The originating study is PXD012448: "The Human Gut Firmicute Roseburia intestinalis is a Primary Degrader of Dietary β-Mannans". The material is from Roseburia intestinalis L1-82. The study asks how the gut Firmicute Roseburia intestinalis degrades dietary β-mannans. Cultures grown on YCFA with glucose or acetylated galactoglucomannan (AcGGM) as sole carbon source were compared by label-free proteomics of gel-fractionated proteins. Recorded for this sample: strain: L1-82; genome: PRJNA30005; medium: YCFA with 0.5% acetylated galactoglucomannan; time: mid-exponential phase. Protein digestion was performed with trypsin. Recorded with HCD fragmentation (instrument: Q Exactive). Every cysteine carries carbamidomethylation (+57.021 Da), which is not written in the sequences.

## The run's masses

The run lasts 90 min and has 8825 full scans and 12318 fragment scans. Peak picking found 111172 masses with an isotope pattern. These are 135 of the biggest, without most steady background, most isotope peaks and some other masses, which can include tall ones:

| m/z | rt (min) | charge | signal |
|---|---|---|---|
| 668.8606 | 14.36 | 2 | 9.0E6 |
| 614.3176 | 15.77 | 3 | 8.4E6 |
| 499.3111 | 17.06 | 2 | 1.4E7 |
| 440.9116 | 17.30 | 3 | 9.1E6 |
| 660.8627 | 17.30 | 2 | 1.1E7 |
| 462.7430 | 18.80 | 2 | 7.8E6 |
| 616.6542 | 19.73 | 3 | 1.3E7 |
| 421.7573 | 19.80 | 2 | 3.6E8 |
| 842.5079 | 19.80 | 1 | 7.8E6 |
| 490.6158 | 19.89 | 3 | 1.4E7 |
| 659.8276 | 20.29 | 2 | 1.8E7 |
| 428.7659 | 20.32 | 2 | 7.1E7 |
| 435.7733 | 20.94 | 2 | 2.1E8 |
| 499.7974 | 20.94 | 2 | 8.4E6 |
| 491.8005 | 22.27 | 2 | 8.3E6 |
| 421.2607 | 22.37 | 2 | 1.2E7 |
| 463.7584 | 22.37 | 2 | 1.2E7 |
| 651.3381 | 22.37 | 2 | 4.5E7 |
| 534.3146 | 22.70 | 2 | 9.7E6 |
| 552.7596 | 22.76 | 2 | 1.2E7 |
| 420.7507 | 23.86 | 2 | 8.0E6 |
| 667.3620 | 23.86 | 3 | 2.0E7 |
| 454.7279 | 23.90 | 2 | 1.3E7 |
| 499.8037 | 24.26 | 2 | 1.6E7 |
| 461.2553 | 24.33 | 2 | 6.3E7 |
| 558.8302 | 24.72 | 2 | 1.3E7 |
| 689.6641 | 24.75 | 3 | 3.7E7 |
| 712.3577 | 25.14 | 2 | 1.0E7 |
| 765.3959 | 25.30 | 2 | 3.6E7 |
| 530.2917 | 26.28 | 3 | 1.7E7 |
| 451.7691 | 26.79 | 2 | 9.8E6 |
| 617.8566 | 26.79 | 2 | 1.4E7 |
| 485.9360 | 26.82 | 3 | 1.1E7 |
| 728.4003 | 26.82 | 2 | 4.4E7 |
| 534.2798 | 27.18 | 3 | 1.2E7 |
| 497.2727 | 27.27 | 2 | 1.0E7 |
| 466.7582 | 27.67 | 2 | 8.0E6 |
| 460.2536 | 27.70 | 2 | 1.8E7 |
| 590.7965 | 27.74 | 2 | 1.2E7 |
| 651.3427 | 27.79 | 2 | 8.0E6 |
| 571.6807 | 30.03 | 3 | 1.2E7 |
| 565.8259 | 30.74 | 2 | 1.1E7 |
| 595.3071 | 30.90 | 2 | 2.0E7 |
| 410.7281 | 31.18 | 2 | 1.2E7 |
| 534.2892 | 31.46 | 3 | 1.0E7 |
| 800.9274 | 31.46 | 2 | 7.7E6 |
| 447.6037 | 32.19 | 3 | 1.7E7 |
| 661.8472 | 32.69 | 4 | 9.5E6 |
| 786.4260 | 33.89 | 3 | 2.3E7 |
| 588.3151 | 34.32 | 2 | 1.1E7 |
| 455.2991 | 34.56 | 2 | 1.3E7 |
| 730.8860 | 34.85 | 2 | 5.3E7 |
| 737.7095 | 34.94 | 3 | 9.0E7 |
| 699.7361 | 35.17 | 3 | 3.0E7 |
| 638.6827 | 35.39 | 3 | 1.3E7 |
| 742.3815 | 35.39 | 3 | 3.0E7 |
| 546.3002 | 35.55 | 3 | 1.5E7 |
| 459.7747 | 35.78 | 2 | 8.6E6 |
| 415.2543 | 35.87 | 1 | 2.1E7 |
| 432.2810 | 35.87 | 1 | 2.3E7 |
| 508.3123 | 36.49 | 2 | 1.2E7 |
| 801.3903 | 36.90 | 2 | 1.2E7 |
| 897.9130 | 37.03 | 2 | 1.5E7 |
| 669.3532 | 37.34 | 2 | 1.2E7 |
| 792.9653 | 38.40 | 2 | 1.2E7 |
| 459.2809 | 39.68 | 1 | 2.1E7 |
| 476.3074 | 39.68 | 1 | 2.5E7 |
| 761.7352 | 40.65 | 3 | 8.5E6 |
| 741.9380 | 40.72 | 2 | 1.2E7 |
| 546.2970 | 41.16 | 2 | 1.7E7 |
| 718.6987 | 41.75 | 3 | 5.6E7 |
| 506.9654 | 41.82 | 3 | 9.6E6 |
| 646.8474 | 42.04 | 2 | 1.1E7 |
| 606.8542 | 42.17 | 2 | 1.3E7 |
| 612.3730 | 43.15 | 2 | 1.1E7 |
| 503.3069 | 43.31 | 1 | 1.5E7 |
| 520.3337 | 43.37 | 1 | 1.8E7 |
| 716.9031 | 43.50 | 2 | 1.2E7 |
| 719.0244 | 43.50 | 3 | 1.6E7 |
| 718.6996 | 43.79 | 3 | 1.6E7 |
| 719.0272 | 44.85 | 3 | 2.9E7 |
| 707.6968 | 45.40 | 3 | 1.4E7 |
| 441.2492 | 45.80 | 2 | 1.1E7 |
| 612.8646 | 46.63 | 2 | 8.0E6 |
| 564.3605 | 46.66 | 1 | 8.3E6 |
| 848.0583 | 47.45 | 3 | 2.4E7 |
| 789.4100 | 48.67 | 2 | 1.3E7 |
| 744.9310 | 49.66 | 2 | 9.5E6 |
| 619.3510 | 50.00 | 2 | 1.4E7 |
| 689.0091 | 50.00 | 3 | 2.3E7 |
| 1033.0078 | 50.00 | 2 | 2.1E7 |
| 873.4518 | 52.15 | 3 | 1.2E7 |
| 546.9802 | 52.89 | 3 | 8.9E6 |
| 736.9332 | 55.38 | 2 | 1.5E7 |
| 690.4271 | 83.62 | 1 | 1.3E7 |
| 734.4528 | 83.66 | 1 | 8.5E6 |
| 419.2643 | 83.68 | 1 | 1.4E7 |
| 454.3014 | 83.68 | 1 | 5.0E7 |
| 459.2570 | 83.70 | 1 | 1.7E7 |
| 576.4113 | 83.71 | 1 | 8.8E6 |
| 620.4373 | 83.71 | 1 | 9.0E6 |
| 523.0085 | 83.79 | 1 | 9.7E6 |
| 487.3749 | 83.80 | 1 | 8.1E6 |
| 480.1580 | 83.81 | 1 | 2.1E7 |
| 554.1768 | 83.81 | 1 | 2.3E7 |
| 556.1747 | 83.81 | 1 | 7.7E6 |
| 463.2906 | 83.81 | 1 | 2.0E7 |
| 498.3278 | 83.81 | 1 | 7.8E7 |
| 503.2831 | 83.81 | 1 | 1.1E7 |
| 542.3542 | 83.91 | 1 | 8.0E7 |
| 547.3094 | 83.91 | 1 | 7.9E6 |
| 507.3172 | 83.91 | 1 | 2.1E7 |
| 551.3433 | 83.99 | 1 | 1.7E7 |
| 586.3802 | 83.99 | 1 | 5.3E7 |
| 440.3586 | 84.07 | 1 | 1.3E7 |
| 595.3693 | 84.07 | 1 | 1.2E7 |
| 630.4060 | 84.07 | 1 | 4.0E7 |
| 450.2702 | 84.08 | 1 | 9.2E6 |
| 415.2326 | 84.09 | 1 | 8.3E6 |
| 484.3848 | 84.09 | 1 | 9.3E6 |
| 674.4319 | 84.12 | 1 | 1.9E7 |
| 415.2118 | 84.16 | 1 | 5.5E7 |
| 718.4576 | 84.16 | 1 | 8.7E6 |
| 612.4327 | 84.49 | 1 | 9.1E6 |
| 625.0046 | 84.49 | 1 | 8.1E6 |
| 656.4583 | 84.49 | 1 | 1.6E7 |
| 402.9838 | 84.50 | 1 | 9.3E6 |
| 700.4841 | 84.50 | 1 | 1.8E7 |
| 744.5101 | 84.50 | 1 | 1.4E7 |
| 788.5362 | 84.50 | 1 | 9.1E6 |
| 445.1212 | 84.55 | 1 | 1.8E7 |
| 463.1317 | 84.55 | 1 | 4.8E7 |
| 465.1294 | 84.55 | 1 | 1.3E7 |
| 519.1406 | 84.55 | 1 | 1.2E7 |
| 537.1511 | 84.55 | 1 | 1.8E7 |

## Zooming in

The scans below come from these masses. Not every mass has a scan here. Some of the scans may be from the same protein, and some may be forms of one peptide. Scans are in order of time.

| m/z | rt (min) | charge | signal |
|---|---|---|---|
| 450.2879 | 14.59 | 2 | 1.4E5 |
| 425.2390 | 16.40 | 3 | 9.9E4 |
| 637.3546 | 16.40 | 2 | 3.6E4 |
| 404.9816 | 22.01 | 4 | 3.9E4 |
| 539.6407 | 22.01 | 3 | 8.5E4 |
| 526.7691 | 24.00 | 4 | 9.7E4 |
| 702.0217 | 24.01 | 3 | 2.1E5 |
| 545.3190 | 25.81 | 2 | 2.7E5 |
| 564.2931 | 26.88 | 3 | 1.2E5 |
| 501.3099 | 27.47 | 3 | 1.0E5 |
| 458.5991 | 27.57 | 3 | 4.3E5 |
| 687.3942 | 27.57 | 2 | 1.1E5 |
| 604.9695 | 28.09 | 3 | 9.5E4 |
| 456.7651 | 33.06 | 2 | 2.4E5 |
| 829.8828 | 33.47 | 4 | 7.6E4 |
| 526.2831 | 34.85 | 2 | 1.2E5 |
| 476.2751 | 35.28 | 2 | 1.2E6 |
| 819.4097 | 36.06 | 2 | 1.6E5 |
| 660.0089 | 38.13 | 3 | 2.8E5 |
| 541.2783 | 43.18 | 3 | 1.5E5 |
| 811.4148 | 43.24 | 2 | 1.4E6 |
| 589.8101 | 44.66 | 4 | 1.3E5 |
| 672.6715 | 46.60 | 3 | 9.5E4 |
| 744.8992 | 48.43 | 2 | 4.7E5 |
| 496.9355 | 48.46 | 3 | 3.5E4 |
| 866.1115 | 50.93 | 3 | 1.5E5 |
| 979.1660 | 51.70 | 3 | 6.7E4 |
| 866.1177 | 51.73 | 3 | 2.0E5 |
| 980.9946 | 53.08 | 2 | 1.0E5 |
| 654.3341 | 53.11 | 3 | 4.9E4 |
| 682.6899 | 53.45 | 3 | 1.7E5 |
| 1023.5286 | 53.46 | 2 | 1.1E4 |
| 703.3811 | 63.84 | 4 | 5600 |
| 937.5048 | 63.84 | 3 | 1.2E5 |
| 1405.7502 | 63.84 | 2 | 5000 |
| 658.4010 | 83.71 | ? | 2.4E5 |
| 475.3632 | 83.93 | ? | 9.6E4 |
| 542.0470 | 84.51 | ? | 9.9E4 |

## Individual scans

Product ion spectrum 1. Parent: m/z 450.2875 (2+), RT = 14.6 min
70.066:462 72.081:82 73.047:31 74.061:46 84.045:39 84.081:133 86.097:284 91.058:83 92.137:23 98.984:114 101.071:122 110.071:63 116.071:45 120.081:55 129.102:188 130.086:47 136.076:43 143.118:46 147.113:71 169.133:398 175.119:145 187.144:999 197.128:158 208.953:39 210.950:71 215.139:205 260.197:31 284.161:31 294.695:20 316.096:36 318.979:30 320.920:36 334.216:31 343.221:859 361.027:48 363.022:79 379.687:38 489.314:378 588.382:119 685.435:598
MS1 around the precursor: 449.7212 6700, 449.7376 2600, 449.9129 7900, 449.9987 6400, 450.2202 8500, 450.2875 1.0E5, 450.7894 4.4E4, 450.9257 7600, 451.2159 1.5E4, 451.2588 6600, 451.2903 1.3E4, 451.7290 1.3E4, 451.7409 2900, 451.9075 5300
Assignments: 70.066 immonium P, 72.081 immonium V, 74.061 a(1), 84.081 immonium K-NH3, 86.097 immonium L/I, 175.119 y(1), 187.144 a(2), 197.128 b(2)-H2O, 215.139 b(2), 284.161 int PVS, 294.695 y(5)++, 334.216 y(6)-H2O++, 343.221 y(6)++, 489.314 y(4), 588.382 y(5), 685.435 y(6)
Best hit: TLPVSVKR
Assignment confidence: confident, 98%
Not ruled out: none found

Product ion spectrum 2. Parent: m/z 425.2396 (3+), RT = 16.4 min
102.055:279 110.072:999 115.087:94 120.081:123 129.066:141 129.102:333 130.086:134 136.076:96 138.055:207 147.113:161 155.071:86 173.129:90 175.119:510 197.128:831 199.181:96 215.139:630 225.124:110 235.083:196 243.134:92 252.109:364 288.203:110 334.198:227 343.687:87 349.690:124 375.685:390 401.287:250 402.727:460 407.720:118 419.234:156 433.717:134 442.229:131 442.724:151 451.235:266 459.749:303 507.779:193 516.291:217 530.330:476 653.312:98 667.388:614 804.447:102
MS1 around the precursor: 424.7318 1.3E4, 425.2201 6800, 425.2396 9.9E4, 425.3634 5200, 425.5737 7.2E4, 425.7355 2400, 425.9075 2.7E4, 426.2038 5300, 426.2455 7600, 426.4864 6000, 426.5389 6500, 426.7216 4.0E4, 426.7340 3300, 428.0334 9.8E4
Assignments: 102.055 a(1), 110.072 immonium H, 175.119 y(1), 215.139 a(2), 225.124 b(2)-H2O, 243.134 b(2), 252.109 int NH, 288.203 y(2), 334.198 y(5)++, 401.287 y(3), 402.727 y(6)++, 419.234 parent-H2O+++, 451.235 y(7)-NH3++, 459.749 y(7)++, 507.779 y(8)-NH3++, 516.291 y(8)++, 530.330 y(4), 667.388 y(5), 804.447 y(6)
Best hit: ELLNHHELIR
Assignment confidence: confident, 99%
Not ruled out: none found

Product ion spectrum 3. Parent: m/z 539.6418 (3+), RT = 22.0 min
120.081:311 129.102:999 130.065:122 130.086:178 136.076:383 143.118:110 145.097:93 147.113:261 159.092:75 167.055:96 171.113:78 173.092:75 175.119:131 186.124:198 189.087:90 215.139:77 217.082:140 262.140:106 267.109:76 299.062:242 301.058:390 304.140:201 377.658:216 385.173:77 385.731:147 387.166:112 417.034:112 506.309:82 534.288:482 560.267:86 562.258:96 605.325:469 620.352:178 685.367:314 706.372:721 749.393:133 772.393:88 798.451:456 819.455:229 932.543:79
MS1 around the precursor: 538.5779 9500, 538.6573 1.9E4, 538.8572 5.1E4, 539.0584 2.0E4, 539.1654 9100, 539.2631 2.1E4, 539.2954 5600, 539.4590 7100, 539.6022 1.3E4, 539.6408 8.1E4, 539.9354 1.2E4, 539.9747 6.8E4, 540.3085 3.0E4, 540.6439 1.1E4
Assignments: 129.102 y(1)-H2O, 130.086 y(1)-NH3, 143.118 a(2), 145.097 int TA-CO, 147.113 y(1), 159.092 immonium W, 171.113 b(2), 173.092 int TA, 186.124 int GK, 215.139 int LT, 262.140 y(2), 387.166 int EWA, 534.288 y(5), 605.325 y(6), 685.367 b(6), 706.372 y(7), 798.451 b(7), 819.455 y(8), 932.543 y(9)
Best hit: IGKEWALLTAGSKDK
Assignment confidence: confident, 99%
Not ruled out: none found

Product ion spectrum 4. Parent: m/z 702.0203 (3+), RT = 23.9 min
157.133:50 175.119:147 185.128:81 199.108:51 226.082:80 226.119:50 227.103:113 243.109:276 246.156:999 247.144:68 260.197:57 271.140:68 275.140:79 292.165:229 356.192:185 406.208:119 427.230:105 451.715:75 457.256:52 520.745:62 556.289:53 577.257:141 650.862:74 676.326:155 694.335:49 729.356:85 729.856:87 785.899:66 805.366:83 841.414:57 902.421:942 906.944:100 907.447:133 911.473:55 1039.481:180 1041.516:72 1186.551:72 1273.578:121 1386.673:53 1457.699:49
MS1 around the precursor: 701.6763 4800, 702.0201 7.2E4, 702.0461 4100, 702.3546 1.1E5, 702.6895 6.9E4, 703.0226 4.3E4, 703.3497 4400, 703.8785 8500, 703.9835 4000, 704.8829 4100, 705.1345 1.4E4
Assignments: 157.133 int LA-CO, 175.119 y(1), 185.128 int LA, 199.108 int PE-CO, 227.103 int PE, 243.109 int NQ, 246.156 y(2), 275.140 b(2)-NH3, 292.165 b(2), 356.192 int NQL, 406.208 b(3), 427.230 int NQLA, 451.715 y(8)++, 577.257 y(5), 676.326 y(6), 729.356 y(13)++, 729.856 y(13)++ iso1, 785.899 y(14)++, 805.366 y(7), 841.414 y(15)-NH3++, 902.421 y(8), 906.944 y(16)++, 907.447 y(16)++ iso1, 1039.481 y(9), 1186.551 y(10), 1273.578 y(11), 1386.673 y(12), 1457.699 y(13)
Best hit: YKNQLALSFHPEVSEDAR
Assignment confidence: confident, 99%
Not ruled out: none found

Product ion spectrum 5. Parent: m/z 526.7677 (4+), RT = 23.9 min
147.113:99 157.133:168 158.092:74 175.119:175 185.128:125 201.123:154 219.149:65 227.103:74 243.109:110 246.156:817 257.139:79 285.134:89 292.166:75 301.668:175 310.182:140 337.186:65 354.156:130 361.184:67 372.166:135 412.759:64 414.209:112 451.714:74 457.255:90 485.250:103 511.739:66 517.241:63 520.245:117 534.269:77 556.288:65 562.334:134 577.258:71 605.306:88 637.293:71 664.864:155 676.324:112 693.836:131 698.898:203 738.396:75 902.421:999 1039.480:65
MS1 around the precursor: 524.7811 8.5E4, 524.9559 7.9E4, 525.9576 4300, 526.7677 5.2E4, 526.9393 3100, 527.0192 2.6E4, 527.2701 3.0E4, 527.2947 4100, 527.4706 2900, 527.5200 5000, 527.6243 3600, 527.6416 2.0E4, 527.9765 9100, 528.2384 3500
Same neutral mass as scan 4, at another charge and at about the same time. The peaks in common include scan 4's b(2), y(1), y(2), y(5), y(6), y(8), y(8)++ and y(9).
Assignments: 157.133 int LA-CO, 158.092 y(1)-NH3, 175.119 y(1), 185.128 int LA, 201.123 int LS, 227.103 int PE, 243.109 int NQ, 246.156 y(2), 257.139 int FH-CO, 285.134 int FH, 292.166 b(2), 354.156 int SFH-H2O, 361.184 y(3), 372.166 int SFH, 451.714 y(8)++, 485.250 int LSFH, 517.241 b(4)-NH3, 520.245 y(9)++, 534.269 b(4), 577.258 y(5), 637.293 y(11)++, 676.324 y(6), 693.836 y(12)++, 902.421 y(8), 1039.480 y(9)
Best hit: YKNQLALSFHPEVSEDAR
Assignment confidence: confident, 99%
Not ruled out: none found

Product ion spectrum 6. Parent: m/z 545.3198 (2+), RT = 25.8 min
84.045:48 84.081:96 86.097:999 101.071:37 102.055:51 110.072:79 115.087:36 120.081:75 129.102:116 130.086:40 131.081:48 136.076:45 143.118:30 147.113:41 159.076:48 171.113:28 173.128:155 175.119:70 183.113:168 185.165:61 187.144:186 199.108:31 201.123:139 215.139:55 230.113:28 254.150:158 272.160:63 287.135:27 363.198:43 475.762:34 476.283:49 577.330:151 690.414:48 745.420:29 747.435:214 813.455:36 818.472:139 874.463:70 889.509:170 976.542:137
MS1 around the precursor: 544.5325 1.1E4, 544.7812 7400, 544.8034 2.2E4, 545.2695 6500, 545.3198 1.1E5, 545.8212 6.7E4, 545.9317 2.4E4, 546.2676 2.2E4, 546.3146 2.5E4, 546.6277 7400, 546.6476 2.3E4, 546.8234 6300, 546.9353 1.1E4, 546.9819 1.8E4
Assignments: 86.097 immonium L/I, 131.081 int SA-CO, 143.118 int GL-CO, 159.076 int SA, 171.113 int GL, 173.128 a(2), 175.119 y(1), 183.113 b(2)-H2O, 187.144 int LT-CO, 201.123 b(2), 215.139 int LT, 230.113 int SAA, 254.150 b(3)-H2O, 272.160 b(3), 287.135 int SAAG, 363.198 y(3), 476.283 y(4), 577.330 y(5), 690.414 y(6), 747.435 y(7), 818.472 y(8), 889.509 y(9), 976.542 y(10)
Best hit: ISAAGLTLTSR
Assignment confidence: confident, 99%
Not ruled out: none found

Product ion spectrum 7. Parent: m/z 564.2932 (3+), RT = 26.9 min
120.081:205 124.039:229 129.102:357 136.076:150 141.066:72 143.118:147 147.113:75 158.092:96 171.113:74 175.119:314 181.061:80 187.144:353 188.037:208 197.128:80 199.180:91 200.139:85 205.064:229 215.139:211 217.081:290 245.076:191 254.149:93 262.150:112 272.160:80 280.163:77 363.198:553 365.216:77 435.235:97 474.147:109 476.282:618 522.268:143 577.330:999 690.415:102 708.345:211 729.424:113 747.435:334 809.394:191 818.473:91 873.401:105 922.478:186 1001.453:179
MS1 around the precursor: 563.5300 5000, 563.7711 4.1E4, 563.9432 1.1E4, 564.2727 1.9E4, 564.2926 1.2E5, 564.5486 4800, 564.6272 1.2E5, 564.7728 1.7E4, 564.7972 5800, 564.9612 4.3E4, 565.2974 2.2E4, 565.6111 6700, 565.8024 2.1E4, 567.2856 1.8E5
Relative to scan 6, the neutral mass is about 601.23 Da heavier. Shared peaks include that scan's y(1), y(3), y(4), y(5), y(6), y(7) and y(8). Shifted by that mass: that scan's b(3) to 873.401 (b(8) here).
Assignments: 143.118 int GL-CO, 158.092 y(1)-NH3, 171.113 int GL, 175.119 y(1), 187.144 int LT-CO, 197.128 int LT-H2O, 215.139 int LT, 217.081 a(2), 245.076 b(2), 254.149 int ISA-H2O, 262.150 y(2), 272.160 int ISA, 280.163 y(5)-H2O++, 363.198 y(3), 365.216 y(7)-H2O++, 474.147 b(4), 476.282 y(4), 577.330 y(5), 690.415 y(6), 729.424 y(7)-H2O, 747.435 y(7), 818.473 y(8), 873.401 b(8), 1001.453 b(10)
Best hit: DENDKISAAGLTLTSR
Assignment confidence: confident, 99%
Not ruled out: none found

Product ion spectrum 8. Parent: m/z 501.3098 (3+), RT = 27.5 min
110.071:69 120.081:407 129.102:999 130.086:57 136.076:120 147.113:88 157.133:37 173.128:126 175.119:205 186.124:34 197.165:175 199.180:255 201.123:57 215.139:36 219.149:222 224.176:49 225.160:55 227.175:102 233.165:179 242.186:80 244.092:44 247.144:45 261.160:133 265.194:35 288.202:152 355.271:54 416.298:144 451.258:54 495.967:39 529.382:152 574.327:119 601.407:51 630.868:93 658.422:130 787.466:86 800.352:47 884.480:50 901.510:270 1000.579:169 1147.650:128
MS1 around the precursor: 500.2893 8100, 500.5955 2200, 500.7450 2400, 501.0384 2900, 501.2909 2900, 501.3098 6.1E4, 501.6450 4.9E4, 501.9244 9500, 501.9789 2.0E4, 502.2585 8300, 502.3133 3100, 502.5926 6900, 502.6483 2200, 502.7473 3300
Assignments: 120.081 immonium F, 175.119 y(1), 199.180 int LI-CO, 219.149 int FV-CO, 224.176 b(2)-H2O, 225.160 b(2)-NH3, 227.175 int LI, 233.165 int IF-CO, 242.186 b(2), 244.092 int NE, 247.144 int FV, 261.160 int IF, 265.194 y(4)++, 288.202 y(2), 355.271 b(3), 416.298 y(3), 451.258 y(7)++, 529.382 y(4), 574.327 y(9)++, 601.407 b(5), 630.868 y(10)++, 658.422 y(5), 787.466 y(6), 884.480 y(7)-NH3, 901.510 y(7), 1000.579 y(8), 1147.650 y(9)
Best hit: KLIFVNEELKLR
Assignment confidence: confident, 99%
Not ruled out: none found

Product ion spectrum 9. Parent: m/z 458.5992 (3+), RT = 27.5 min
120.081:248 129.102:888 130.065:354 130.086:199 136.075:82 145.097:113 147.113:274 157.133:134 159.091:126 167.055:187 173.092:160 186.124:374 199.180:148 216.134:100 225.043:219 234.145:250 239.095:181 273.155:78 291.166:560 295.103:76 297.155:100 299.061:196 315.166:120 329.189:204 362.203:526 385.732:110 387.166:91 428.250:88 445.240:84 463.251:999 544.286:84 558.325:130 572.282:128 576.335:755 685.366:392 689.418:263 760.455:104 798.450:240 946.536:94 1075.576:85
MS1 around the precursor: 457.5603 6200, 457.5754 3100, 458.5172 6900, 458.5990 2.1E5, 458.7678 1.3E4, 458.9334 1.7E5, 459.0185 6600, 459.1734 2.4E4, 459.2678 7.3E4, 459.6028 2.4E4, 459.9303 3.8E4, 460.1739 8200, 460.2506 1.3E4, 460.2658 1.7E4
Compared with scan 3, the neutral mass is about 243.13 Da lighter. Shared peaks include scan 3's b(6), b(7) and y(1). Shifted by that mass: that scan's y(5) to 291.166 (y(3) here), y(6) to 362.203 (y(4) here), y(7) to 463.251 (y(5) here), y(8) to 576.335 (y(6) here), y(9) to 689.418 (y(7) here).
Assignments: 129.102 y(1)-H2O, 130.086 y(1)-NH3, 147.113 y(1), 159.091 immonium W, 173.092 y(4)-NH3++, 186.124 int GK, 216.134 y(2)-H2O, 234.145 y(2), 273.155 y(3)-H2O, 291.166 y(3), 297.155 int GKE-H2O, 315.166 int GKE, 362.203 y(4), 387.166 int EWA, 428.250 b(4), 445.240 y(5)-H2O, 463.251 y(5), 558.325 y(6)-H2O, 576.335 y(6), 685.366 b(6), 689.418 y(7), 760.455 y(8), 798.450 b(7), 946.536 y(9), 1075.576 y(10)
Best hit: IGKEWALLTAGSK
Assignment confidence: confident, 99%
Not ruled out: none found

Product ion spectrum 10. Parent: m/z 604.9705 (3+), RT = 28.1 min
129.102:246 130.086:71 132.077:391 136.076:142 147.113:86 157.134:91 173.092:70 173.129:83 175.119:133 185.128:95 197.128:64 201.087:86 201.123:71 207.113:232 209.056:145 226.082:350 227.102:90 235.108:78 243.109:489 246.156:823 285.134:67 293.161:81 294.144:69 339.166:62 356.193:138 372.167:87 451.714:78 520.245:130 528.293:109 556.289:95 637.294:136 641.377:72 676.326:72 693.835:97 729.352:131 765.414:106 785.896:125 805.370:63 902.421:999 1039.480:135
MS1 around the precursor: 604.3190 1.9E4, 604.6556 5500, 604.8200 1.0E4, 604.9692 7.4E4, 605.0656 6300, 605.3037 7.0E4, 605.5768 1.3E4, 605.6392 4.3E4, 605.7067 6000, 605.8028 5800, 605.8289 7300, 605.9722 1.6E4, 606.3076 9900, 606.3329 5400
Relative to scan 4, the neutral mass is about 291.15 Da lighter. The peaks in common include that scan's y(2), y(6), y(7), y(8), y(8)++, y(9), y(13)++ and y(14)++.
Assignments: 157.134 int LA-CO, 173.129 int LS-CO, 175.119 y(1), 185.128 int LA, 201.123 int LS, 207.113 int SF-CO, 226.082 b(2)-NH3, 227.102 int PE, 235.108 int SF, 243.109 b(2), 246.156 y(2), 285.134 int FH, 339.166 b(3)-NH3, 356.193 b(3), 372.167 int SFH, 451.714 y(8)++, 520.245 y(9)++, 637.294 y(11)++, 676.326 y(6), 693.835 y(12)++, 729.352 y(13)++, 785.896 y(14)++, 805.370 y(7), 902.421 y(8), 1039.480 y(9)
Best hit: NQLALSFHPEVSEDAR
Assignment confidence: confident, 99%
Not ruled out: none found

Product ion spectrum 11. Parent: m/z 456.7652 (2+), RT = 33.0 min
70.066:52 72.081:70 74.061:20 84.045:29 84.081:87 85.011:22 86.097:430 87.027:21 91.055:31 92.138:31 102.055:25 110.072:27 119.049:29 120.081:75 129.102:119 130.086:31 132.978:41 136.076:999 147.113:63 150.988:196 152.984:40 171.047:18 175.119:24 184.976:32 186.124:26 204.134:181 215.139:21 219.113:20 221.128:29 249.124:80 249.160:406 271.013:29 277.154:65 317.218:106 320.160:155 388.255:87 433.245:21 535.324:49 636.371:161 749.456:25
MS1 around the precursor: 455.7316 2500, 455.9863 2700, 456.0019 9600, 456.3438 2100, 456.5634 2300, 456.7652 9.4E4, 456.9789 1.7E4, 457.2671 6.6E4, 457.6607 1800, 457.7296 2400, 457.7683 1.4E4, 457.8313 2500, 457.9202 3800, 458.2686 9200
Assignments: 74.061 immonium T, 84.081 immonium K-NH3, 86.097 immonium L/I, 120.081 immonium F, 129.102 y(1)-H2O, 130.086 y(1)-NH3, 136.076 immonium Y, 147.113 y(1), 186.124 y(2)-H2O, 204.134 y(2), 215.139 int LT, 219.113 int FA, 221.128 int TF-CO, 249.124 int TF, 249.160 a(2), 277.154 b(2), 317.218 y(3), 320.160 int TFA, 388.255 y(4), 433.245 int LTFA, 535.324 y(5), 636.371 y(6), 749.456 y(7)
Best hit: YLTFALGK
Assignment confidence: confident, 99%
Not ruled out: none found

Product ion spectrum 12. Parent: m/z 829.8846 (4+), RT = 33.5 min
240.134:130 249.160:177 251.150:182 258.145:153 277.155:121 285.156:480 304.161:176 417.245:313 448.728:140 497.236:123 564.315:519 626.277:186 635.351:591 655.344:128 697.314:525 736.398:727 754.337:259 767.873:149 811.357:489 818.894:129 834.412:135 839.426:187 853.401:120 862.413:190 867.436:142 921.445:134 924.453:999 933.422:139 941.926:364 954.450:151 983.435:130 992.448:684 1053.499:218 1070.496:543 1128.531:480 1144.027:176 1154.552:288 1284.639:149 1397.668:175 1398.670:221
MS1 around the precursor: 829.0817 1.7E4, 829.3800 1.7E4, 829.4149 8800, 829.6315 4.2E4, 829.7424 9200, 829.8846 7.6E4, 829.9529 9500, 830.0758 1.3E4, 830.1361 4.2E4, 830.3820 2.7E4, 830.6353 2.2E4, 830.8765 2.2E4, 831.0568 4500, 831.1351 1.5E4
Assignments: 754.337 y(6), 818.894 y(14)-NH3++, 853.401 y(7), 954.450 y(8), 983.435 b(16)-H2O++, 992.448 b(16)++
Best hit: FDFEHYEKESYQGHSVVNYTVSEDFTR with an M+3 precursor
Assignment confidence: tentative, 55%
Not ruled out: none found

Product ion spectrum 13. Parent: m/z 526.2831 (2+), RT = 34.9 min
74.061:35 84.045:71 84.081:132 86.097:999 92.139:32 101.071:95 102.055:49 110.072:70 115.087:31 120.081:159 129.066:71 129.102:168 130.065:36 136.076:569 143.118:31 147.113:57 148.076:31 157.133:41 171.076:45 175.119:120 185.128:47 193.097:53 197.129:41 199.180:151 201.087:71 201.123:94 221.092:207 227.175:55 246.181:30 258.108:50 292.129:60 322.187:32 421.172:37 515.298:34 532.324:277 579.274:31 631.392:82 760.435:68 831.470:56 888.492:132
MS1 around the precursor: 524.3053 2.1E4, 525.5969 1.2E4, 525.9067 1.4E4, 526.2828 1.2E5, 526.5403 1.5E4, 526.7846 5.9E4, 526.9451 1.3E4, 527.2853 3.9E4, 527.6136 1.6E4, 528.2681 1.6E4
Assignments: 84.045 immonium E-H2O, 86.097 immonium L/I, 101.071 int GA-CO, 102.055 immonium E, 120.081 immonium F, 129.066 int GA, 136.076 immonium Y, 175.119 y(1), 193.097 a(2), 197.129 int VP, 201.087 int AE, 221.092 b(2), 258.108 int GAE, 292.129 b(3), 421.172 b(4), 515.298 y(4)-NH3, 532.324 y(4), 631.392 y(5), 760.435 y(6), 831.470 y(7), 888.492 y(8)
Best hit: YGAEVPFLR
Assignment confidence: confident, 99%
Not ruled out: none found

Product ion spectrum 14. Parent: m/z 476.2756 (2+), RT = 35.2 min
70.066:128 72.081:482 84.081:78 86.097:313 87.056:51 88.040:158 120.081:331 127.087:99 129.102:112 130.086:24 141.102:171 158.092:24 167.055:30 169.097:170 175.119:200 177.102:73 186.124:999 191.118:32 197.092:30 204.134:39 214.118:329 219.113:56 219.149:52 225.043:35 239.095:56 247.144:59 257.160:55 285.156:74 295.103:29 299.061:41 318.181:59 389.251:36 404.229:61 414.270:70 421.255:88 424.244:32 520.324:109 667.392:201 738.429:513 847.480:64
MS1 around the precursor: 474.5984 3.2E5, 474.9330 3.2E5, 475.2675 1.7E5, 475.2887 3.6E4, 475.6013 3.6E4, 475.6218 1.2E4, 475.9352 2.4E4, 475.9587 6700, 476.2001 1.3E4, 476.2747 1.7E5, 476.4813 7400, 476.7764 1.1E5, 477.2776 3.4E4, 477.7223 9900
Assignments: 72.081 immonium V, 87.056 a(1), 120.081 immonium F, 158.092 y(1)-NH3, 175.119 y(1), 186.124 a(2), 191.118 int AF-CO, 197.092 b(2)-NH3, 214.118 b(2), 219.113 int AF, 219.149 int FV-CO, 247.144 int FV, 257.160 a(3), 285.156 b(3), 318.181 int VAF, 404.229 y(3)-NH3, 421.255 y(3), 520.324 y(4), 667.392 y(5), 738.429 y(6)
Best hit: NVAFVFVR
Assignment confidence: confident, 99%
Not ruled out: none found

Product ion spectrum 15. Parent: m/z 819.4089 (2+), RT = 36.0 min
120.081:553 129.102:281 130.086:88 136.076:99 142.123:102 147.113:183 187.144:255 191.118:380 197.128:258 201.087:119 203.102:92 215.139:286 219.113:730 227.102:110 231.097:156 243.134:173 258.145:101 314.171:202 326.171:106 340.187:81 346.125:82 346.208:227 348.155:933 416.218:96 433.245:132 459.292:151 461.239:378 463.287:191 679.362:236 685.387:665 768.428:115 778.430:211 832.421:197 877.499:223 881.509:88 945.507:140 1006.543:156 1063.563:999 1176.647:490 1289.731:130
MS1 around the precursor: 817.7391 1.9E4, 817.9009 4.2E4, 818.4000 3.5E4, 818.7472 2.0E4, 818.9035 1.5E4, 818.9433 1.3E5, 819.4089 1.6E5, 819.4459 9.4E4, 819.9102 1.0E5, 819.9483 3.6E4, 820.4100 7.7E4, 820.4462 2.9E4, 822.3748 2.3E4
Assignments: 120.081 immonium F, 129.102 y(1)-H2O, 130.086 y(1)-NH3, 147.113 y(1), 187.144 a(2), 197.128 b(2)-H2O, 215.139 b(2), 258.145 y(2)-NH3, 314.171 int EIA, 326.171 b(3)-H2O, 340.187 int PEI, 346.125 int TED, 346.208 y(3), 459.292 y(4), 685.387 y(6), 768.428 y(7)-CH4SO, 832.421 y(7), 881.509 y(8)-CH4SO, 945.507 y(8)
Best hit: LTEDSFLM(+15.99)PEIAQK
Assignment confidence: confident, 99%
Not ruled out: none found
Looks chimeric with: FAELLGEVVTDSTKK/2 at m/z 818.94, with 219.113 b(2), 348.155 b(3), 461.239 b(4), 463.287 y(4), 679.362 y(6), 778.430 y(7), 877.499 y(8), 1006.543 y(9), 1063.563 y(10), 1176.647 y(11), 1289.731 y(12)

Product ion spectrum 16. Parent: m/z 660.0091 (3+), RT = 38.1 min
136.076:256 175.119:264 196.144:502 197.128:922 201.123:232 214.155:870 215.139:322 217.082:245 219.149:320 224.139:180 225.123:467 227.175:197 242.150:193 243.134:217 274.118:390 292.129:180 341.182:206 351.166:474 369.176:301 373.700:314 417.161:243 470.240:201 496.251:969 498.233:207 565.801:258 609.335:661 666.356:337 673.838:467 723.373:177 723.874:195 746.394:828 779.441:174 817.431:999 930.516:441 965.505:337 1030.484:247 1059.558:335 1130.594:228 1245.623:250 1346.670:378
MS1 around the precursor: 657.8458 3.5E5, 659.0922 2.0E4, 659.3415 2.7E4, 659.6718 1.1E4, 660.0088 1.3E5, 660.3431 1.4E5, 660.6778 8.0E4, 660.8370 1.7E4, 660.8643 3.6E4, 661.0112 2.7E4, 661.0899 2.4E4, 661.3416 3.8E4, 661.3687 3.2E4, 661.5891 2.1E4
Assignments: 136.076 immonium Y, 175.119 y(1), 201.123 int VT, 214.155 a(2), 215.139 int EI-CO, 217.082 int TD, 224.139 b(2)-H2O, 225.123 b(2)-NH3, 242.150 b(2), 243.134 int EI, 274.118 int GSF-H2O, 292.129 int GSF, 369.176 b(4)-NH3, 373.700 y(6)++, 417.161 int TDAE, 496.251 y(4), 565.801 y(10)++, 609.335 y(5), 673.838 y(12)++, 723.373 y(13)++, 723.874 y(13)++ iso1, 746.394 y(6), 817.431 y(7), 930.516 y(8), 1030.484 b(10)-H2O, 1059.558 y(9), 1130.594 y(10), 1245.623 y(11), 1346.670 y(12)
Best hit: QLGSFVTDAEIAHIGTYR
Assignment confidence: confident, 99%
Not ruled out: none found

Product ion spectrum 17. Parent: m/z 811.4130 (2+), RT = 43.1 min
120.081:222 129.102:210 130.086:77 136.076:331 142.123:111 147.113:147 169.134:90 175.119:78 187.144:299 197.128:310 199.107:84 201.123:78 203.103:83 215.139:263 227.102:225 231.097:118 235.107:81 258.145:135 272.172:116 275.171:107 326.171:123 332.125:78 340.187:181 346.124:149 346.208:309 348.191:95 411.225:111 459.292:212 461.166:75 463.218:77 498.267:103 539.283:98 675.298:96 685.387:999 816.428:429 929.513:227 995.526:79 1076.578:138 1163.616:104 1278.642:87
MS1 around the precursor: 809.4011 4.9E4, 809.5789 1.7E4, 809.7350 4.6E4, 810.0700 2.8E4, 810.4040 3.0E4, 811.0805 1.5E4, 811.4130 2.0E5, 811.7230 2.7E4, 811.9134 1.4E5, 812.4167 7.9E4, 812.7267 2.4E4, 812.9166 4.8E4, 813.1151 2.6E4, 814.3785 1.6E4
Compared with scan 15, this peptide measures about 15.99 Da lighter. Shared peaks include scan 15's b(2), y(1), y(3), y(4) and y(6). Moved by the same mass: scan 15's y(7) to 816.428, y(8) to 929.513.
Assignments: 120.081 immonium F, 129.102 y(1)-H2O, 130.086 y(1)-NH3, 147.113 y(1), 187.144 a(2), 197.128 b(2)-H2O, 199.107 int PE-CO, 203.103 int TE-CO, 215.139 b(2), 227.102 int PE, 231.097 int TE, 235.107 int SF, 258.145 y(2)-NH3, 275.171 y(2), 326.171 b(3)-H2O, 340.187 int PEI, 346.124 int TED, 346.208 y(3), 348.191 int SFL, 411.225 int PEIA, 459.292 y(4), 463.218 int DSFL, 539.283 int PEIAQ, 675.298 b(6)-H2O, 685.387 y(6), 816.428 y(7), 929.513 y(8), 1076.578 y(9), 1163.616 y(10), 1278.642 y(11)
Best hit: LTEDSFLMPEIAQK
Assignment confidence: confident, 99%
Not ruled out: none found

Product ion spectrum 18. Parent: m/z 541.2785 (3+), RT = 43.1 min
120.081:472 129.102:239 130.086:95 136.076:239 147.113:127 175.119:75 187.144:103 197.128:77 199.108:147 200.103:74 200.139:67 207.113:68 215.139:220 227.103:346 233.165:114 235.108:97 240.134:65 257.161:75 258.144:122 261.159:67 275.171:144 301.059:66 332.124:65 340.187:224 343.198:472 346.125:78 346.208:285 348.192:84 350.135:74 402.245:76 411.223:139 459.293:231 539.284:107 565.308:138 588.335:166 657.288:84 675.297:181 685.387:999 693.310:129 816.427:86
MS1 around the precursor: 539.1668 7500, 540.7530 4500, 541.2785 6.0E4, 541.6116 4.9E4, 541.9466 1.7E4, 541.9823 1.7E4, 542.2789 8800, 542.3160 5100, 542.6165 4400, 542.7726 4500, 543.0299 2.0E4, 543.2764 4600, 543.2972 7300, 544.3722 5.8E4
Same neutral mass as scan 17, at another charge and at about the same time. Recurring here: that scan's b(2), y(1), y(2), y(3), y(4), y(6) and y(7).
Assignments: 120.081 immonium F, 129.102 y(1)-H2O, 130.086 y(1)-NH3, 147.113 y(1), 187.144 a(2), 197.128 b(2)-H2O, 199.108 int PE-CO, 200.103 int AQ, 207.113 int SF-CO, 215.139 b(2), 227.103 int PE, 233.165 int FL-CO, 235.108 int SF, 257.161 y(2)-H2O, 258.144 y(2)-NH3, 261.159 int FL, 275.171 y(2), 332.124 int DSF-H2O, 340.187 int PEI, 343.198 y(6)++, 346.125 int TED, 346.208 y(3), 348.192 int SFL, 350.135 int DSF, 411.223 int PEIA, 459.293 y(4), 539.284 int PEIAQ, 588.335 y(5), 675.297 b(6)-H2O, 685.387 y(6), 693.310 b(6), 816.427 y(7)
Best hit: LTEDSFLMPEIAQK
Assignment confidence: confident, 99%
Not ruled out: none found

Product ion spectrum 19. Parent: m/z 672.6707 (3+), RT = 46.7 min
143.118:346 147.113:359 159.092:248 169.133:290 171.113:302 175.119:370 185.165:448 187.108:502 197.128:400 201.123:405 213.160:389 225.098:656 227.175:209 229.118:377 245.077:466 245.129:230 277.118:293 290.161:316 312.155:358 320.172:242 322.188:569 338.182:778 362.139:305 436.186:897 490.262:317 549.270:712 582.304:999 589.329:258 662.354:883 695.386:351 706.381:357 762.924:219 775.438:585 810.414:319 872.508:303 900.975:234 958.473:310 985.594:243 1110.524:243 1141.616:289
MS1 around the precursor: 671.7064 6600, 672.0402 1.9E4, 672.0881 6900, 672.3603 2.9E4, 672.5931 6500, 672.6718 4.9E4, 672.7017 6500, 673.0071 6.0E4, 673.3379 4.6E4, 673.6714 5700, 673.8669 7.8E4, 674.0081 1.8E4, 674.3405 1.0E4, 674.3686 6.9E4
Assignments: 147.113 y(1), 201.123 int SI, 225.098 b(2), 227.175 int IL, 229.118 int ID, 245.077 int DE, 245.129 int PF, 320.172 b(3)-H2O, 338.182 b(3), 436.186 y(3), 549.270 y(4), 582.304 b(5), 662.354 y(5), 695.386 b(6), 775.438 y(6), 810.414 b(7), 1110.524 b(10)
Best hit: HSIPFIDEGNMILLCEK
Assignment confidence: confident, 99%
Not ruled out: none found

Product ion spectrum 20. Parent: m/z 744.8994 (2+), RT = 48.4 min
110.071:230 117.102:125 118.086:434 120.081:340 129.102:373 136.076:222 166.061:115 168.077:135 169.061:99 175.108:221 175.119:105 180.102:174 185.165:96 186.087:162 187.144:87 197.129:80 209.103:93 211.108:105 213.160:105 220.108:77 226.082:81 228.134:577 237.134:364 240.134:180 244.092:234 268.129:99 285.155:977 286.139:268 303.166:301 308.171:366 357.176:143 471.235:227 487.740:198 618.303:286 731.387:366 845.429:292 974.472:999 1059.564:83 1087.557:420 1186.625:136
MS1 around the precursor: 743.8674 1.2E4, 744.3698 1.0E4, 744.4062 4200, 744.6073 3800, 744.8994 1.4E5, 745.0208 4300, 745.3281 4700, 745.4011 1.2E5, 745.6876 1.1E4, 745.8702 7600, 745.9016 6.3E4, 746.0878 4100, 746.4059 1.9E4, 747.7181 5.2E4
Assignments: 110.071 immonium H, 118.086 y(1), 120.081 immonium F, 136.076 immonium Y, 175.108 y(2), 185.165 int IV-CO, 186.087 int QG, 209.103 int HA, 213.160 int IV, 226.082 int NE-H2O, 228.134 int LN, 237.134 b(2), 244.092 int NE, 285.155 y(3)-H2O, 286.139 y(3)-NH3, 303.166 y(3), 308.171 b(3), 357.176 int LNE, 471.235 b(4), 487.740 b(8)++, 618.303 b(5), 731.387 b(6), 845.429 b(7), 974.472 b(8), 1059.564 a(9), 1087.557 b(9), 1186.625 b(10)
Best hit: VHAYFLNEIVQGV
Assignment confidence: confident, 99%
Not ruled out: none found

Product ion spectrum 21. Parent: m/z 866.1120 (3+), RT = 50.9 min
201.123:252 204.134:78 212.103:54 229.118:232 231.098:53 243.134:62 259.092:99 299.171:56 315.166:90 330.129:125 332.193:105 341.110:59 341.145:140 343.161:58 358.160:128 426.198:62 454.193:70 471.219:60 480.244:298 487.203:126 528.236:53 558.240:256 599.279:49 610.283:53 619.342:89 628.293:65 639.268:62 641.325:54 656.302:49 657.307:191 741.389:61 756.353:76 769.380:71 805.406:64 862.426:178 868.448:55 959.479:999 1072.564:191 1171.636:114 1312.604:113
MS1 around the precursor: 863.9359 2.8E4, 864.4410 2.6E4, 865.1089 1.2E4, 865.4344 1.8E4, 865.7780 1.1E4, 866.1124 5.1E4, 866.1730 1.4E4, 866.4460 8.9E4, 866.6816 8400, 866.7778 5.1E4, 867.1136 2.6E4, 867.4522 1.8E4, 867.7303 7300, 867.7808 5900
Assignments: 201.123 a(2), 204.134 y(2), 212.103 int PGG, 229.118 b(2), 231.098 int EE-CO, 243.134 int LE, 259.092 int EE, 299.171 int AVQ, 315.166 y(3)-NH3, 330.129 int EEA, 332.193 y(3), 341.145 int PGGE, 343.161 int VQN(+0.98), 358.160 b(3), 480.244 y(10)++, 487.203 b(4), 558.240 b(5), 619.342 y(6), 657.307 b(6), 805.406 y(8), 862.426 y(9), 959.479 y(10), 1072.564 y(11), 1171.636 y(12), 1312.604 b(13)
Best hit: DLEEAVQN(+0.98)GGLQGIVLPGGESTVQGK
Assignment confidence: leaning, 80%
Not ruled out: DLEEAVQNGGLQ(+0.98)GIVLPGGESTVQGK (doubtful, 5%); DLEEAVQ(+0.98)NGGLQGIVLPGGESTVQGK (doubtful, 5%)
The fragments leave the site open.

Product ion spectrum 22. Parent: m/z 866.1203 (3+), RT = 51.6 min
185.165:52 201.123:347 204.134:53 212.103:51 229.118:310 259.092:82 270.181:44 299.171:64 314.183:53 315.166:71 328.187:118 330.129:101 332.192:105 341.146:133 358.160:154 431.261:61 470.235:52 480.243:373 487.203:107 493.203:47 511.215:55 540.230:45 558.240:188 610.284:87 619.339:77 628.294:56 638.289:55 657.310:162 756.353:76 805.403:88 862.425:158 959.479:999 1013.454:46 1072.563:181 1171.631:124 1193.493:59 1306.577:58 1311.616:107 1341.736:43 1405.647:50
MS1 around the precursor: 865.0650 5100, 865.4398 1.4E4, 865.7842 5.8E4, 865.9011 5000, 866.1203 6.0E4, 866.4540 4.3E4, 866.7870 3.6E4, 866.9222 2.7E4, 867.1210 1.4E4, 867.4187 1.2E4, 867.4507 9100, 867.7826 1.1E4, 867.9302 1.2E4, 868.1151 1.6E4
Assignments: 201.123 a(2), 204.134 y(2), 212.103 int PGG, 229.118 b(2), 259.092 int EE, 270.181 int GIV, 299.171 int AVQ, 314.183 y(3)-H2O, 315.166 y(3)-NH3, 330.129 int EEA, 332.192 y(3), 341.146 int PGGE, 358.160 b(3), 431.261 y(4), 480.243 y(10)++, 487.203 b(4), 540.230 b(5)-H2O, 558.240 b(5), 619.339 y(6), 657.310 b(6), 805.403 y(8), 862.425 y(9), 959.479 y(10), 1013.454 b(10), 1072.563 y(11), 1171.631 y(12), 1311.616 b(13), 1341.736 y(14)
Best hit: DLEEAVQNGGLQGIVLPGGESTVQGK with an M+1 precursor
Assignment confidence: confident, 98%
Not ruled out: none found

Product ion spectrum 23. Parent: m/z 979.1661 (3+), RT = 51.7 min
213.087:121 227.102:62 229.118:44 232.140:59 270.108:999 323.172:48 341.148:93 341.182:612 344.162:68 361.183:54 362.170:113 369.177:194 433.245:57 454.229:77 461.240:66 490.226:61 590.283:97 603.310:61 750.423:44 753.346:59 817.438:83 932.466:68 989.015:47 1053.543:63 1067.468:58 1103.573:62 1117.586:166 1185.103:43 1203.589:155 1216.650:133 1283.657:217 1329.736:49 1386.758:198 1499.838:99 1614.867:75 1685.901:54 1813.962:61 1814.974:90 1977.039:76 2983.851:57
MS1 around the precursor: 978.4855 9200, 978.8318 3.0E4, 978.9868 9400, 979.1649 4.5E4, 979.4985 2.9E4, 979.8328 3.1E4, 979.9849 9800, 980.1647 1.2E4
Assignments: 213.087 int PD, 229.118 int VE, 232.140 y(2), 270.108 b(3), 341.182 a(4), 344.162 int PTY-H2O, 361.183 y(3), 362.170 int PTY, 369.177 b(4), 461.240 int VPTY, 490.226 y(4), 590.283 int PTYVE, 603.310 y(5), 750.423 y(14)++, 753.346 int PTYVEY, 817.438 y(7), 932.466 y(8), 989.015 y(19)++, 1053.543 y(20)++, 1117.586 y(10), 1216.650 y(11), 1283.657 y(24)++, 1329.736 y(12), 1386.758 y(13), 1499.838 y(14), 1614.867 y(15), 1685.901 y(16), 1813.962 y(18), 1814.974 y(18) iso1, 1977.039 y(19)
Best hit: GPDVPTYVEYGAADIGIVGKDTILEEGR with an M+1 precursor
Assignment confidence: confident, 99%
Not ruled out: none found

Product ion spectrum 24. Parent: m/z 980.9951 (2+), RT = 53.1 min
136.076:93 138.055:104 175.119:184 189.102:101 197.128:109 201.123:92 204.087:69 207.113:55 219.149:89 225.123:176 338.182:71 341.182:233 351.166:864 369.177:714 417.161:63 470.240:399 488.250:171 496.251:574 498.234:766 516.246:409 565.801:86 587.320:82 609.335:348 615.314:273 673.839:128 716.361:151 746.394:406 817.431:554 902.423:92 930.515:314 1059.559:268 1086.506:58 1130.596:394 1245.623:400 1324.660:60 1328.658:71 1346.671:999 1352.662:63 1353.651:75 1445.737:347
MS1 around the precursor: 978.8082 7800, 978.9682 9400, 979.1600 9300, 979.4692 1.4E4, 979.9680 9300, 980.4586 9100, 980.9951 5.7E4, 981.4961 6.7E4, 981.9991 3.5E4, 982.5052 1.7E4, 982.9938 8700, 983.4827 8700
Relative to scan 16, the neutral mass is about 17.03 Da lighter. The peaks in common include that scan's y(7), y(8), y(9), y(10), y(10)++, y(11), y(12) and y(12)++. Moved by the same mass: that scan's b(2) to 225.123.
Assignments: 136.076 immonium Y, 175.119 y(1), 197.128 a(2), 201.123 int VT, 207.113 b(2)-H2O, 225.123 b(2), 338.182 y(2), 341.182 a(4), 351.166 b(4)-H2O, 369.177 b(4), 417.161 int TDAE, 488.250 a(5), 496.251 y(4), 498.234 b(5)-H2O, 516.246 b(5), 565.801 y(10)++, 587.320 a(6), 609.335 y(5), 615.314 b(6), 673.839 y(12)++, 716.361 b(7), 746.394 y(6), 817.431 y(7), 902.423 b(9), 930.515 y(8), 1059.559 y(9), 1130.596 y(10), 1245.623 y(11), 1328.658 y(12)-H2O, 1346.671 y(12), 1445.737 y(13)
Best hit: (-17.03)-QLGSFVTDAEIAHIGTYR
Assignment confidence: confident, 99%
Not ruled out: none found

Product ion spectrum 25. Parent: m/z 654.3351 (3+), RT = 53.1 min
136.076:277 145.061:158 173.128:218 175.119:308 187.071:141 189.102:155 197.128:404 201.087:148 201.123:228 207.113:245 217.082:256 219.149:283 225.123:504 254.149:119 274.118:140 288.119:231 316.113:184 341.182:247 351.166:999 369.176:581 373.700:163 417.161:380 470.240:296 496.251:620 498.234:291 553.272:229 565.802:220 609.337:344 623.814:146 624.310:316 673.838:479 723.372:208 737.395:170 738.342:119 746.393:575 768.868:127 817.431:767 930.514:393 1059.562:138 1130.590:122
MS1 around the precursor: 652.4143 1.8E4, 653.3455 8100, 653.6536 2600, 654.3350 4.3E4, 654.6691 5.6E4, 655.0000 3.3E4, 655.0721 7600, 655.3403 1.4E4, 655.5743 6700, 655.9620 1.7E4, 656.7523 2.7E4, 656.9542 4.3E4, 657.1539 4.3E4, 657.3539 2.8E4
The same neutral mass as scan 24, in a different charge state and at about the same time. Shared peaks include that scan's y(5), y(6), y(7), y(8), y(9), y(10), y(10)++ and y(12)++.
Assignments: 136.076 immonium Y, 145.061 int GS, 173.128 int VT-CO, 175.119 y(1), 187.071 int DA, 197.128 a(2), 201.087 int AE, 201.123 int VT, 207.113 b(2)-H2O, 217.082 int TD, 225.123 b(2), 254.149 a(3), 288.119 int TDA, 316.113 int DAE, 341.182 a(4), 351.166 b(4)-H2O, 369.176 b(4), 373.700 y(6)++, 417.161 int TDAE, 496.251 y(4), 498.234 b(5)-H2O, 565.802 y(10)++, 609.337 y(5), 673.838 y(12)++, 723.372 y(13)++, 746.393 y(6), 817.431 y(7), 930.514 y(8), 1059.562 y(9), 1130.590 y(10)
Best hit: (-17.03)-QLGSFVTDAEIAHIGTYR
Assignment confidence: confident, 99%
Not ruled out: none found

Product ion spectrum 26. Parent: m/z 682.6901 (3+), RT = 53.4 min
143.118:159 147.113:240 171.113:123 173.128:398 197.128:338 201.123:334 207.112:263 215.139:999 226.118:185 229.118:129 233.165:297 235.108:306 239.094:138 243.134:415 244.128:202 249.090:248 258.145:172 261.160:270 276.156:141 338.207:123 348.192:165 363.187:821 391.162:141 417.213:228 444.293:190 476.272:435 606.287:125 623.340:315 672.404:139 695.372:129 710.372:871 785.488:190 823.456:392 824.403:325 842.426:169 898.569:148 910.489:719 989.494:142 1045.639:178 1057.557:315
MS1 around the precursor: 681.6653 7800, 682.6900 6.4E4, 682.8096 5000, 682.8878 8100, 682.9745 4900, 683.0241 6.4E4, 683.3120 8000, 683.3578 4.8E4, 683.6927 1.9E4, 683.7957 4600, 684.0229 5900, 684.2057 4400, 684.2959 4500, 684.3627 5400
Assignments: 147.113 y(1), 173.128 int SL-CO, 201.123 int SL, 207.112 int FS-CO, 215.139 a(2), 229.118 int ID, 233.165 int FL-CO, 235.108 int FS, 243.134 b(2), 244.128 int DK, 258.145 y(2)-H2O, 261.160 int FL, 276.156 y(2), 338.207 b(3)-H2O, 348.192 b(6)-H2O++, 363.187 y(3), 391.162 int NEF, 476.272 y(4), 623.340 y(5), 695.372 b(6)-H2O, 710.372 y(6), 823.456 y(7), 842.426 b(7), 910.489 y(8), 989.494 b(8), 1057.557 y(9)
Best hit: ELIDKNEFFSLSFLSEK
Assignment confidence: confident, 99%
Not ruled out: none found

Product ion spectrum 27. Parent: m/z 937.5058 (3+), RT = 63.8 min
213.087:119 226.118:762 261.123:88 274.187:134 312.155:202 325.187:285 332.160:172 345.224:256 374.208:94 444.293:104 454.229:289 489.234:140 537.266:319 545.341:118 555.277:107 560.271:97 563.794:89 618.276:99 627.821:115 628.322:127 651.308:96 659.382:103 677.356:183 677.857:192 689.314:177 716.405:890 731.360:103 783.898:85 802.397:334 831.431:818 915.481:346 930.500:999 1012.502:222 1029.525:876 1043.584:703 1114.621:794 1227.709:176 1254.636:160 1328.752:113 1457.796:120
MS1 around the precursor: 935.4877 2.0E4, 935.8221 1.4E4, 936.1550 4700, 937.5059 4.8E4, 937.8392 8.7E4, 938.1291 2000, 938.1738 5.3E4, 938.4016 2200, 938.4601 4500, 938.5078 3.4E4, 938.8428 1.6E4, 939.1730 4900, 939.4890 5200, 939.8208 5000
Assignments: 226.118 int PQ, 261.123 int PY, 274.187 y(2), 325.187 int LNP, 332.160 b(3), 345.224 y(3), 374.208 int PYI, 444.293 y(4), 454.229 int PQVE, 489.234 int PYID, 545.341 y(5), 555.277 int PQVET, 560.271 b(5), 618.276 int PYIDE, 659.382 y(6), 689.314 b(6), 716.405 y(7), 731.360 int PYIDEI, 802.397 b(7), 831.431 y(8), 915.481 b(8), 930.500 y(9), 1012.502 b(9)-NH3, 1029.525 b(9), 1043.584 y(10), 1114.621 y(11), 1227.709 y(12), 1254.636 b(11), 1328.752 y(13), 1457.796 y(14)
Best hit: APYIDEILNPQVETLAIVDGNTVAVR
Assignment confidence: confident, 99%
Not ruled out: none found

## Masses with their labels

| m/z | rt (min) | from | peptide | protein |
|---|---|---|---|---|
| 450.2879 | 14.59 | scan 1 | TLPVSVKR | pdxT |
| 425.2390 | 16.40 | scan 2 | ELLNHHELIR | hisG |
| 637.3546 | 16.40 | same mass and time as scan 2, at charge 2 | ELLNHHELIR | hisG |
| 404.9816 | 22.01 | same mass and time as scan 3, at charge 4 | IGKEWALLTAGSKDK | Flavoredoxin (C7GDU6) |
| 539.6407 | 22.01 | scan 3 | IGKEWALLTAGSKDK | Flavoredoxin (C7GDU6) |
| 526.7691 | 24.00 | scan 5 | YKNQLALSFHPEVSEDAR | pdxT |
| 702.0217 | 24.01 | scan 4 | YKNQLALSFHPEVSEDAR | pdxT |
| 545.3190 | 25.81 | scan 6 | ISAAGLTLTSR | Flavoredoxin (C7GDU6) |
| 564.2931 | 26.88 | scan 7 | DENDKISAAGLTLTSR | Flavoredoxin (C7GDU6) |
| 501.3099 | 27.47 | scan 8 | KLIFVNEELKLR | hisG |
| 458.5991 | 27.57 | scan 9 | IGKEWALLTAGSK | Flavoredoxin (C7GDU6) |
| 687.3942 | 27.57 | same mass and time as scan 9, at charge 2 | IGKEWALLTAGSK | Flavoredoxin (C7GDU6) |
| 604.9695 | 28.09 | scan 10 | NQLALSFHPEVSEDAR | pdxT |
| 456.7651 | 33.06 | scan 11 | YLTFALGK | hisG |
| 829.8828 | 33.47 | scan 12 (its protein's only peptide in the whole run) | FDFEHYEKESYQGHSVVNYTVSEDFTR with an M+3 precursor (uncertain) | glf, if the peptide is right (rests on one peptide) |
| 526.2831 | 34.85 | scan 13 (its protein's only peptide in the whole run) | YGAEVPFLR | pseF (rests on one peptide) |
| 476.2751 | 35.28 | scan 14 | NVAFVFVR | Flavoredoxin (C7GDU6) |
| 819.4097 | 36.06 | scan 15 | LTEDSFLM(+15.99)PEIAQK | Flavoredoxin (C7GDU6) |
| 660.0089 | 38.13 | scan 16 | QLGSFVTDAEIAHIGTYR | pdxT |
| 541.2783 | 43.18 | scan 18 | LTEDSFLMPEIAQK | Flavoredoxin (C7GDU6) |
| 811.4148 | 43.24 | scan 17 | LTEDSFLMPEIAQK | Flavoredoxin (C7GDU6) |
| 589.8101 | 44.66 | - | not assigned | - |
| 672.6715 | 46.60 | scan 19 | HSIPFIDEGNMILLCEK | Flavoredoxin (C7GDU6) |
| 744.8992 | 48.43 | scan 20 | VHAYFLNEIVQGV | pdxT |
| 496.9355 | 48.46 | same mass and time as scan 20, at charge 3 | VHAYFLNEIVQGV | pdxT |
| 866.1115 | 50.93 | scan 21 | DLEEAVQN(+0.98)GGLQGIVLPGGESTVQGK (site uncertain) | pdxT |
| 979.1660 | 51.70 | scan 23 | GPDVPTYVEYGAADIGIVGKDTILEEGR with an M+1 precursor | hisG |
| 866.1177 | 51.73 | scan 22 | DLEEAVQNGGLQGIVLPGGESTVQGK with an M+1 precursor | pdxT |
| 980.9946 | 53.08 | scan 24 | (-17.03)-QLGSFVTDAEIAHIGTYR | pdxT |
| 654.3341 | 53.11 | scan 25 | (-17.03)-QLGSFVTDAEIAHIGTYR | pdxT |
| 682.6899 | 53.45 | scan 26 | ELIDKNEFFSLSFLSEK | Flavoredoxin (C7GDU6) |
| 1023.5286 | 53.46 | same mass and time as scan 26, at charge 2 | ELIDKNEFFSLSFLSEK | Flavoredoxin (C7GDU6) |
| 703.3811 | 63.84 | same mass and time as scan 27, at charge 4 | APYIDEILNPQVETLAIVDGNTVAVR | pdxT |
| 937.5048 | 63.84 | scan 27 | APYIDEILNPQVETLAIVDGNTVAVR | pdxT |
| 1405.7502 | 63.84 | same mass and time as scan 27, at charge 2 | APYIDEILNPQVETLAIVDGNTVAVR | pdxT |
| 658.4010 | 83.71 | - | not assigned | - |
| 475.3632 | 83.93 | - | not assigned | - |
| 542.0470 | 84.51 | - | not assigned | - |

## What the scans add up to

- Scans 1, 4, 5, 10, 16, 20, 21, 22, 24, 25 and 27: 7 peptides of Pyridoxal 5'-phosphate synthase subunit PdxT (pdxT, C7GBJ8). These scans cover residues 71-96, 141-148, 154-171 and 177-233 of its 233 residues.
- Scans 2, 8, 11 and 23: 4 peptides of ATP phosphoribosyltransferase (hisG, A0AAQ2UBH1). These scans cover residues 6-13, 41-52, 58-85 and 110-119 of its 214 residues.
- Scans 3, 6, 7, 9, 14, 15, 17, 18, 19 and 26: 8 peptides of Flavoredoxin (flr_1, C7GDU6). These scans cover residues 20-34, 52-59, 66-82, 97-129 and 135-148 of its 169 residues.